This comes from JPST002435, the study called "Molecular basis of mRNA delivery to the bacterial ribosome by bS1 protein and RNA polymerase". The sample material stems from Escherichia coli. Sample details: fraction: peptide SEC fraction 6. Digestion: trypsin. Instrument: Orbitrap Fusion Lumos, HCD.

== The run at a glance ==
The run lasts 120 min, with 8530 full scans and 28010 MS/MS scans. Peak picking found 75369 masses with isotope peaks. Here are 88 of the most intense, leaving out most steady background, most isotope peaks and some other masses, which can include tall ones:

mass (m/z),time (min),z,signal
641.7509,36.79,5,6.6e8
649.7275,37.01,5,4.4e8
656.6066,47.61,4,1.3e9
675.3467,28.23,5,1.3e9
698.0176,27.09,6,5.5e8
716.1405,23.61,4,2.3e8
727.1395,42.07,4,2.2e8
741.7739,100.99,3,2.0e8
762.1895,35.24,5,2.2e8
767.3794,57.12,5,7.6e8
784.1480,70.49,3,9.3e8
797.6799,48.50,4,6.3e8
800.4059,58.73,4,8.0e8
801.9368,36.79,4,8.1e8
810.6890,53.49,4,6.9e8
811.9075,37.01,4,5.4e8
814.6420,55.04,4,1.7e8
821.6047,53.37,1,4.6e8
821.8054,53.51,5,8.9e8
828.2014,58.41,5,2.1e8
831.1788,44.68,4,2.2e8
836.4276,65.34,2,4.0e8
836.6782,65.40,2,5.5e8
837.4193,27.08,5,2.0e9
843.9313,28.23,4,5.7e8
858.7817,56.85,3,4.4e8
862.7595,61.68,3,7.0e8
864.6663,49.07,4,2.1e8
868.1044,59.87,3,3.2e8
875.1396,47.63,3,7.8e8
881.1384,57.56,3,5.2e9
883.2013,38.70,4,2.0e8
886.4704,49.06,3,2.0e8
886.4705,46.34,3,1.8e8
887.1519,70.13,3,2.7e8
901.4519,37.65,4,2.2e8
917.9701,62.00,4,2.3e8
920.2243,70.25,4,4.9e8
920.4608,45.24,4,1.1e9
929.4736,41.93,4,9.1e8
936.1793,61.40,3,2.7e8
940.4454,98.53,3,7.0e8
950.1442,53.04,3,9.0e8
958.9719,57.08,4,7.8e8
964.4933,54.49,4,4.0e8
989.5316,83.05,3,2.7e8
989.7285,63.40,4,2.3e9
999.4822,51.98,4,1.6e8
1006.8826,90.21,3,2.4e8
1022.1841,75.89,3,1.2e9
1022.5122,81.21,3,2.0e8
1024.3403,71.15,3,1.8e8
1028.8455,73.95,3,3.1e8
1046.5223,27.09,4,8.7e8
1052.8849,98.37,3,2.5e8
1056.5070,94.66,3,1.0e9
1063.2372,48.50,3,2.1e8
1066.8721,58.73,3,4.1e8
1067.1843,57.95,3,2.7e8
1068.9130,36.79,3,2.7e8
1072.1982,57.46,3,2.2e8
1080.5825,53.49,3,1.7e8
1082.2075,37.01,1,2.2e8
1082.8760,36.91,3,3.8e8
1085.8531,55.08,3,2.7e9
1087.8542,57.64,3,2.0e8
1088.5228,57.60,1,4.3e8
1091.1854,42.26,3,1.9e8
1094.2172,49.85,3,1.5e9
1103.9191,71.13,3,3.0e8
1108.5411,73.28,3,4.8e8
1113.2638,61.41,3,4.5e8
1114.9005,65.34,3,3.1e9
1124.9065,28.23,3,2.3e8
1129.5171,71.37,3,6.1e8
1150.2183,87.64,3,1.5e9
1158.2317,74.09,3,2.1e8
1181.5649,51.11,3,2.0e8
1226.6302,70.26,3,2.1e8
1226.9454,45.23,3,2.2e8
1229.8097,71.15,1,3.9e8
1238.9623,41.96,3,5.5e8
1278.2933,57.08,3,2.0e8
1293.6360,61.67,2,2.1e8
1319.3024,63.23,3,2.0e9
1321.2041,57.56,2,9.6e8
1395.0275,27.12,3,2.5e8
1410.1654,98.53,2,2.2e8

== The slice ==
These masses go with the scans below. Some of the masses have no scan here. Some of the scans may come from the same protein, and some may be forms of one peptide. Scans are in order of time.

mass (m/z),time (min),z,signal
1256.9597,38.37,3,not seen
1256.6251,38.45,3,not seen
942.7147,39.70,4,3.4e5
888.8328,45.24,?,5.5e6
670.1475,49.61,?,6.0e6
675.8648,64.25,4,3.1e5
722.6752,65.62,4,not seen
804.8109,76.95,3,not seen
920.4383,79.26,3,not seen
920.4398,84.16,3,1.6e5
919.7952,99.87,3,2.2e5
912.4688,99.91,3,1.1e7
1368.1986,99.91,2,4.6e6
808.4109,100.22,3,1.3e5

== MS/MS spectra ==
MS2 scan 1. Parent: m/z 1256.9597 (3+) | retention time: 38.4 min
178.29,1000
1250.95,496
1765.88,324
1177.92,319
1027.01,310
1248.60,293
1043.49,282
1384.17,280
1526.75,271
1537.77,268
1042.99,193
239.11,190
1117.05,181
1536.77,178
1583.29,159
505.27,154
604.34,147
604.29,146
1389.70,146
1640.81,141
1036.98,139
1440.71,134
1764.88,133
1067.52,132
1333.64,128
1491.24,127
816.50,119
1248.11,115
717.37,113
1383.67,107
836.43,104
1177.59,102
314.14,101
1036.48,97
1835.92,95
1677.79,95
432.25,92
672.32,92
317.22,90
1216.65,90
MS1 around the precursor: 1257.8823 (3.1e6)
Assigned peaks: parent-H2O+++ at 1250.95, y(33)++ at 1765.88, y(33)+++ M+1 at 1177.92, y(26)++ at 1384.17, y(29)++ at 1526.75, y(14)+ M+1 at 1537.77, b(2)+ at 239.11, b(21)++ at 1117.05, y(14)+ at 1536.77, y(30)++ at 1583.29, y(5)+ at 505.27, y(6)+ at 604.34, b(5)+ at 604.29, y(13)+ at 1389.70, y(31)++ at 1640.81, y(27)++ at 1440.71, y(16)+ at 1764.88, b(20)++ at 1067.52, y(25)++ at 1333.64, y(28)++ at 1491.24, y(8)+ at 816.50, b(6)+ at 717.37, y(33)+++ at 1177.59, y(17)+ at 1835.92
ID: HTHLDIATITGGVAYMN[Deamidated]HAEVFSENQDIVVATTGR 75%
From: ATP-dependent RNA helicase SrmB (srmB, P21507), if the peptide is right

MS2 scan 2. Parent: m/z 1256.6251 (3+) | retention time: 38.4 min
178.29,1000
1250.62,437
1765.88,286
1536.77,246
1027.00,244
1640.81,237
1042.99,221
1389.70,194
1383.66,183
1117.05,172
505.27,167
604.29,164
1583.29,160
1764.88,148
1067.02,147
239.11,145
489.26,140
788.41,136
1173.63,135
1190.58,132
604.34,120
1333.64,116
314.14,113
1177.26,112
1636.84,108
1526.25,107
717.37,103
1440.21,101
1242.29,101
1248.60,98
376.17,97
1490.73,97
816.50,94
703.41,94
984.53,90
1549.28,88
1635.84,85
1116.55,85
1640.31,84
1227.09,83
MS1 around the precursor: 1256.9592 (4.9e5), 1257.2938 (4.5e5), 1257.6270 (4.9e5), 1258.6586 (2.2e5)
Assigned peaks: parent-H2O+++ at 1250.62, y(16)+ M+1 at 1765.88, y(14)+ at 1536.77, y(31)++ M+1 at 1640.81, y(13)+ at 1389.70, y(26)++ at 1383.66, b(21)++ M+1 at 1117.05, y(5)+ at 505.27, b(5)+ at 604.29, y(16)+ at 1764.88, b(20)++ at 1067.02, b(2)+ at 239.11, b(4)+ at 489.26, b(7)+ at 788.41, y(11)+ at 1173.63, y(6)+ at 604.34, y(33)+++ at 1177.26, y(15)+ M+1 at 1636.84, y(29)++ at 1526.25, b(6)+ at 717.37, y(27)++ at 1440.21, b(3)+ at 376.17, y(28)++ at 1490.73, y(8)+ at 816.50, y(7)+ at 703.41, b(9)-H2O+ at 984.53, y(15)+ at 1635.84, b(21)++ at 1116.55, y(31)++ at 1640.31
ID: HTHLDIATITGGVAYMNHAEVFSENQDIVVATTGR 99%
From: ATP-dependent RNA helicase SrmB (srmB, P21507)

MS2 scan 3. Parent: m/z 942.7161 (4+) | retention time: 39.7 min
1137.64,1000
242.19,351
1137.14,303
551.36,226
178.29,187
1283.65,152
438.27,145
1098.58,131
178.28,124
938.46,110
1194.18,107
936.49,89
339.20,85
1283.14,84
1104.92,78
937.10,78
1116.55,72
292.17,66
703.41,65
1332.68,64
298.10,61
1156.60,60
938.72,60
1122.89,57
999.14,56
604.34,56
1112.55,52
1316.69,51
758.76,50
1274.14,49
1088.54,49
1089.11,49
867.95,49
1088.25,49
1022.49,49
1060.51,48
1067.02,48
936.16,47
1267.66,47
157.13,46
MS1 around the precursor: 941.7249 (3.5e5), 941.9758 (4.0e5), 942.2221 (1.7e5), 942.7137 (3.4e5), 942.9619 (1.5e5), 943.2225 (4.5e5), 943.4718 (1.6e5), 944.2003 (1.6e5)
The same neutral mass as scan 2, at another charge. Shared peaks include that scan's b(20)++, b(21)++, y(6)+ and y(7)+.
Assigned peaks: parent-NH3++++ at 938.46, b(21)++ at 1116.55, y(7)+ at 703.41, y(11)-NH3+ at 1156.60, parent-NH3++++ M+1 at 938.72, y(6)+ at 604.34, b(30)+++ at 1088.54, b(28)+++ at 1022.49, b(20)++ at 1067.02
ID: HTHLDIATITGGVAYMNHAEVFSENQDIVVATTGR 60%
From: ATP-dependent RNA helicase SrmB (srmB, P21507), if the peptide is right

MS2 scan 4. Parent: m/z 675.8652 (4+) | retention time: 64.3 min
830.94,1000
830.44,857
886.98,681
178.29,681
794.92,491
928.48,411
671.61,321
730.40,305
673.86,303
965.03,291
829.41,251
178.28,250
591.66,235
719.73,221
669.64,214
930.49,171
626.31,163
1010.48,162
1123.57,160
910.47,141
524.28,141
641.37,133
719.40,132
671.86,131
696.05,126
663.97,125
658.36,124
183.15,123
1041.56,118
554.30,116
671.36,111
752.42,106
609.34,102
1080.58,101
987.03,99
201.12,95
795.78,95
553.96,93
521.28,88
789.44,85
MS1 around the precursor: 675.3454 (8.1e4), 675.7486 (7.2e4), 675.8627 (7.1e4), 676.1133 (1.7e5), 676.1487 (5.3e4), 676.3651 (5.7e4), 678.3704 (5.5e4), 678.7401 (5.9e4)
Assigned peaks: y(14)++ M+1 at 830.94, y(14)++ at 830.44, y(15)++ at 886.98, y(13)++ at 794.92, b(10)+ at 928.48, parent-NH3++++ at 671.61, y(12)++ at 730.40, y(11)++ at 673.86, y(17)++ at 965.03, b(9)+ at 829.41, y(15)+++ at 591.66, b(7)-NH3+ at 626.31, b(10)-H2O+ at 910.47, b(6)-H2O+ at 524.28, parent-NH3++++ M+1 at 671.86, b(11)+ at 1041.56, y(14)+++ M+1 at 554.30, parent-H2O++++ at 671.36, y(10)++ at 609.34, y(14)+++ at 553.96
ID: LGSNGLTEGVLAEIEQALEHHELIK 90%
From: RNA-binding protein YhbY (yhbY, P0AGK6)

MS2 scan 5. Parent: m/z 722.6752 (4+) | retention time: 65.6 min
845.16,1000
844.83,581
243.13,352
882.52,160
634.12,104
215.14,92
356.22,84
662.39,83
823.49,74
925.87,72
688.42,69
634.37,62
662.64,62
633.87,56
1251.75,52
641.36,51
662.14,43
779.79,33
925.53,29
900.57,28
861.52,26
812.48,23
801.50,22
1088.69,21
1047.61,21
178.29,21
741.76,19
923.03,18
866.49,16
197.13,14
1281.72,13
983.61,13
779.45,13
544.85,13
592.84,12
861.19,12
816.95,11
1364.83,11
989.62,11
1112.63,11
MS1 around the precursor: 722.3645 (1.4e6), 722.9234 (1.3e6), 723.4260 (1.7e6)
Assigned peaks: y(22)+++ M+1 at 845.16, y(22)+++ at 844.83, b(2)+ at 243.13, y(23)+++ at 882.52, y(22)++++ M+1 at 634.12, a(2)+ at 215.14, b(3)+ at 356.22, y(23)++++ M+1 at 662.39, y(24)+++ M+1 at 925.87, y(6)+ at 688.42, y(22)++++ M+2 at 634.37, y(23)++++ M+2 at 662.64, y(22)++++ at 633.87, y(11)++ at 641.36, y(23)++++ at 662.14, y(20)+++ M+1 at 779.79, y(24)+++ at 925.53, y(8)+ at 900.57, y(21)+++ at 812.48, y(7)+ at 801.50, y(9)+ at 1047.61, y(19)+++ at 741.76, internal-PV at 197.13, y(11)+ at 1281.72, y(9)-CH4SO+ at 983.61, y(20)+++ at 779.45, y(10)++ at 592.84
ID: IEIPVLPLRDVVVYPHM[Oxidation]VIPLFVGR 99%
From: Lon protease (lon, P0A9M0)

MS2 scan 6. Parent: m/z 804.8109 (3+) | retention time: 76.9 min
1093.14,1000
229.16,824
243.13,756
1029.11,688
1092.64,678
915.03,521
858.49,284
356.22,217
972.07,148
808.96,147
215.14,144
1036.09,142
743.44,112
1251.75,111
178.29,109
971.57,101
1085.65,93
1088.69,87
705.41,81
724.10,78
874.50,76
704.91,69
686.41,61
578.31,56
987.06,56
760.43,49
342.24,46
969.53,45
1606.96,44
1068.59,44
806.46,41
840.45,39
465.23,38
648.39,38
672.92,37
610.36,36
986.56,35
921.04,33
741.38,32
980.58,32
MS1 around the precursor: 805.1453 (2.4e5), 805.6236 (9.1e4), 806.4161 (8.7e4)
Against scan 5, the neutral mass is about 475.26 Da lighter. The peaks in common include scan 5's b(2)+ and b(3)+. Moved by the same mass, divided by the ion's charge: that scan's y(11)+ to 806.46 (y(7)+ here), y(22)+++ to 686.41 (y(18)+++ here), y(23)+++ to 724.10 (y(19)+++ here).
Assigned peaks: b(19)++ M+1 at 1093.14, y(2)+ at 229.16, b(2)+ at 243.13, y(18)++ at 1029.11, b(19)++ at 1092.64, b(3)+ at 356.22, y(17)-NH3++ at 972.07, a(2)+ at 215.14, b(18)++ at 1036.09, y(17)-H2O++ at 971.57, y(19)++ at 1085.65, y(19)+++ at 724.10, y(15)++ at 874.50, y(18)+++ at 686.41, internal-PHMVI at 578.31, b(17)++ M+1 at 987.06, y(13)-H2O++ at 760.43, y(3)+ at 342.24, y(8)+ at 969.53, b(14)+ at 1606.96, y(9)+ at 1068.59, y(7)+ at 806.46, internal-PHMV at 465.23, b(12)++ at 672.92, b(17)++ at 986.56, b(16)++ at 921.04, y(17)++ at 980.58
ID: IEIPVLPLRDVVVYPHMVIPL 99%
From: Lon protease (lon, P0A9M0)

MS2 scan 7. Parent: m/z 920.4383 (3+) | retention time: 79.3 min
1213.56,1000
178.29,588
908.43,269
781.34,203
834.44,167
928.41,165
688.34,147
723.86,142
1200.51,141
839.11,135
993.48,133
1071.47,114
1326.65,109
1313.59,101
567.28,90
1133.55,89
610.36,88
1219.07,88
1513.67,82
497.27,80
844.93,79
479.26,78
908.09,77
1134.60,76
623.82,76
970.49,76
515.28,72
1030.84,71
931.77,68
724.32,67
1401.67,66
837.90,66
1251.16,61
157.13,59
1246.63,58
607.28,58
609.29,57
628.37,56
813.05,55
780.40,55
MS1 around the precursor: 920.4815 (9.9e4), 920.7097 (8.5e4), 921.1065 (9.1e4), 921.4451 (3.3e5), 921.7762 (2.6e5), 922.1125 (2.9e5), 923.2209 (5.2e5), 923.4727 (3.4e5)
Assigned peaks: nothing assigned
ID: unknown

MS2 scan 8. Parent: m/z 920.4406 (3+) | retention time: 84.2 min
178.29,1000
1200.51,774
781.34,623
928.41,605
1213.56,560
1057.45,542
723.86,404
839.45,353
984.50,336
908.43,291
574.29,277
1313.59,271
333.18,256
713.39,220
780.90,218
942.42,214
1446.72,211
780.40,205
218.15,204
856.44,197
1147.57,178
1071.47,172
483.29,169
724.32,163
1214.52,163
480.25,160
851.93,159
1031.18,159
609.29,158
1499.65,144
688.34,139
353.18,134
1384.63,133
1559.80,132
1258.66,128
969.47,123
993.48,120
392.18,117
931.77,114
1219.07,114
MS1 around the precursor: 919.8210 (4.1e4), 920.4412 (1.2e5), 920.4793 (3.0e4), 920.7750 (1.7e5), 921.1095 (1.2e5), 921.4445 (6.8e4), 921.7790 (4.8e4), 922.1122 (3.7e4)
Assigned peaks: y(10)+ at 1200.51, y(7)+ at 781.34, y(8)+ at 928.41, y(9)+ at 1057.45, b(8)+ at 984.50, y(11)+ at 1313.59, y(3)+ at 333.18, b(6)+ at 713.39, b(12)+ at 1446.72, y(2)+ at 218.15, b(7)+ at 856.44, b(9)+ at 1147.57, b(4)+ at 483.29, y(6)+ at 724.32, y(4)+ at 480.25, y(5)+ at 609.29, y(13)+ at 1499.65, b(3)-NH3+ at 353.18, y(12)+ at 1384.63, b(13)+ at 1559.80, internal-YLD at 392.18
ID: QQILTEE[Methyl]QYLDALE[Methyl]EFGDEFDAK 60% or QQILTEE[Methyl]QYLDALEE[Methyl]FGDEFDAK 15% or QQILTE[Methyl]EQYLDALE[Methyl]EFGDEFDAK 10%
From: DNA-directed RNA polymerase subunit beta' (rpoC, P0A8T8)

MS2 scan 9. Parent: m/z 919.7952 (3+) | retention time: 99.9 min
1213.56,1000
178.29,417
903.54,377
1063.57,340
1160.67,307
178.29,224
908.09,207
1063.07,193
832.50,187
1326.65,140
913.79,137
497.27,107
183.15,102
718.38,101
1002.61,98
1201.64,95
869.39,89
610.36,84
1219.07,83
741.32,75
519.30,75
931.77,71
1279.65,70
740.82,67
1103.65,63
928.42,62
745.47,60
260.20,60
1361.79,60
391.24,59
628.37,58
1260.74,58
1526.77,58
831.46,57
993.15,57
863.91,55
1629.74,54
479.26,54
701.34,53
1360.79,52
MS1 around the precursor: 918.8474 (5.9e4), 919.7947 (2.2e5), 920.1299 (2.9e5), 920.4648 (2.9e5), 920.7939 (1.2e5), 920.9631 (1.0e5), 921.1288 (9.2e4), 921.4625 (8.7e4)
Assigned peaks: y(8)+ at 903.54, y(20)++ M+1 at 1063.57, y(11)+ at 1160.67, y(20)++ at 1063.07, y(7)+ at 832.50, parent-H2O+++ at 913.79, y(9)+ at 1002.61, y(4)+ at 519.30, y(10)+ at 1103.65, y(6)+ at 745.47, y(2)+ at 260.20, y(13)+ M+1 at 1361.79, y(3)+ at 391.24, y(13)+ at 1360.79
ID: EASTDEPGVNDLFTVGTVASILQMLK + a sodium ion in place of a proton (+21.982 Da) (site open) 40%
From: Lon protease (lon, P0A9M0), if the peptide is right

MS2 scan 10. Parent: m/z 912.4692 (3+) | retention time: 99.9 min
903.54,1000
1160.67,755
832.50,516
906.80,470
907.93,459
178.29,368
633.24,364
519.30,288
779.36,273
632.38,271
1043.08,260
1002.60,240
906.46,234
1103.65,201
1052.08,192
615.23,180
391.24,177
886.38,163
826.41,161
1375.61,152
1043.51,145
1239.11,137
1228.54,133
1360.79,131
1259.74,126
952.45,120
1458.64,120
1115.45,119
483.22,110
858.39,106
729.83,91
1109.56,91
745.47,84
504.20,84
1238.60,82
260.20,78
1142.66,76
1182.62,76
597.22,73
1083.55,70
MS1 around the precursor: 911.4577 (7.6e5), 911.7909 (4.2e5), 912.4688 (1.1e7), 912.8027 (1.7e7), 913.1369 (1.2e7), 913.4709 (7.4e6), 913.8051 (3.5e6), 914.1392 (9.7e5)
Assigned peaks: y(8)+ at 903.54, y(11)+ at 1160.67, y(7)+ at 832.50, parent-NH3+++ at 906.80, b(6)+ at 633.24, y(4)+ at 519.30, y(5)+ at 632.38, y(20)-H2O++ at 1043.08, y(9)+ at 1002.60, parent-H2O+++ at 906.46, y(10)+ at 1103.65, y(20)++ at 1052.08, b(6)-H2O+ at 615.23, y(3)+ at 391.24, b(9)+ at 886.38, b(13)+ at 1375.61, b(12)+ at 1228.54, y(13)+ at 1360.79, y(12)+ at 1259.74, b(14)-H2O+ at 1458.64, b(11)+ at 1115.45, internal-PGVND at 483.22, y(6)+ at 745.47, b(5)+ at 504.20, y(2)+ at 260.20, y(11)-H2O+ at 1142.66
ID: EASTDEPGVNDLFTVGTVASILQMLK 99%
From: Lon protease (lon, P0A9M0)

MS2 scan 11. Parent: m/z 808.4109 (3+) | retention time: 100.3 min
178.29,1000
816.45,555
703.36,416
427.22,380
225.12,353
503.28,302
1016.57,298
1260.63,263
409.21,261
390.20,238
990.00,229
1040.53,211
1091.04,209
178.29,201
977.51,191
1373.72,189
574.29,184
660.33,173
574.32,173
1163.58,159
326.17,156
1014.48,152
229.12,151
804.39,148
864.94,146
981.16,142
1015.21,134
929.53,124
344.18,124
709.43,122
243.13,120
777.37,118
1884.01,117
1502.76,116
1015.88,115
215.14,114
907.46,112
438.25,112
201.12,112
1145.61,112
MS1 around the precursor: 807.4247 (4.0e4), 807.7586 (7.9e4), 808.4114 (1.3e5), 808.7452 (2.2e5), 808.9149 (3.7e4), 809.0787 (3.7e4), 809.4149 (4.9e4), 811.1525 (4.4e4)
Assigned peaks: y(7)+ at 816.45, y(6)+ at 703.36, b(4)-H2O+ at 427.22, b(2)-H2O+ at 225.12, y(4)+ at 503.28, y(9)+ at 1016.57, y(11)+ at 1260.63, y(3)+ at 390.20, y(17)++ at 990.00, y(18)++ at 1040.53, y(19)++ at 1091.04, y(12)+ at 1373.72, b(5)-H2O+ at 574.29, y(5)+ at 574.32, b(10)+ at 1163.58, b(3)-H2O+ at 326.17, internal-LD at 229.12, y(8)+ at 929.53, b(3)+ at 344.18, b(2)+ at 243.13, y(13)+ at 1502.76, a(2)+ at 215.14, y(16)-H2O++ at 907.46, internal-VT at 201.12, y(10)+ at 1145.61
ID: [Acetyl]-TVTTFSELELDESLLEALQDK 99%
From: ATP-dependent RNA helicase SrmB (srmB, P21507)

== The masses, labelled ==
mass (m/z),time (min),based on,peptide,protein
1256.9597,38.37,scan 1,HTHLDIATITGGVAYMN[Deamidated]HAEVFSENQDIVVATTGR (uncertain),"srmB, if the peptide is right"
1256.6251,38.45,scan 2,HTHLDIATITGGVAYMNHAEVFSENQDIVVATTGR,srmB
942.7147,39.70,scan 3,HTHLDIATITGGVAYMNHAEVFSENQDIVVATTGR (uncertain),"srmB, if the peptide is right"
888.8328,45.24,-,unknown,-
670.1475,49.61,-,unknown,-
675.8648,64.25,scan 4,LGSNGLTEGVLAEIEQALEHHELIK,yhbY
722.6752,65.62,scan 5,IEIPVLPLRDVVVYPHM[Oxidation]VIPLFVGR,lon
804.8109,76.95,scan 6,IEIPVLPLRDVVVYPHMVIPL,lon
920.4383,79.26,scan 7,unknown,-
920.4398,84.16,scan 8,QQILTEE[Methyl]QYLDALE[Methyl]EFGDEFDAK (site uncertain),rpoC
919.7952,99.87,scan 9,"EASTDEPGVNDLFTVGTVASILQMLK plus a sodium ion in place of a proton (+21.982 Da), site not determined (only a guess)","lon, if the peptide is right"
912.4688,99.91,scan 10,EASTDEPGVNDLFTVGTVASILQMLK,lon
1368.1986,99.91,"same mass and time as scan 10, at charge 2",EASTDEPGVNDLFTVGTVASILQMLK,lon
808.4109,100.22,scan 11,[Acetyl]-TVTTFSELELDESLLEALQDK,srmB

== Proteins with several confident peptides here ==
- Scans 2 and 11: 2 peptides of ATP-dependent RNA helicase SrmB (srmB, P21507). These scans cover residues 2-22 and 102-136 of its 444 residues. Scans 1 and 3 may belong here too.
- Scans 5, 6 and 10: 3 peptides of Lon protease (lon, P0A9M0). These scans cover residues 9-33 and 57-82 of its 784 residues. Scan 9 may belong here too.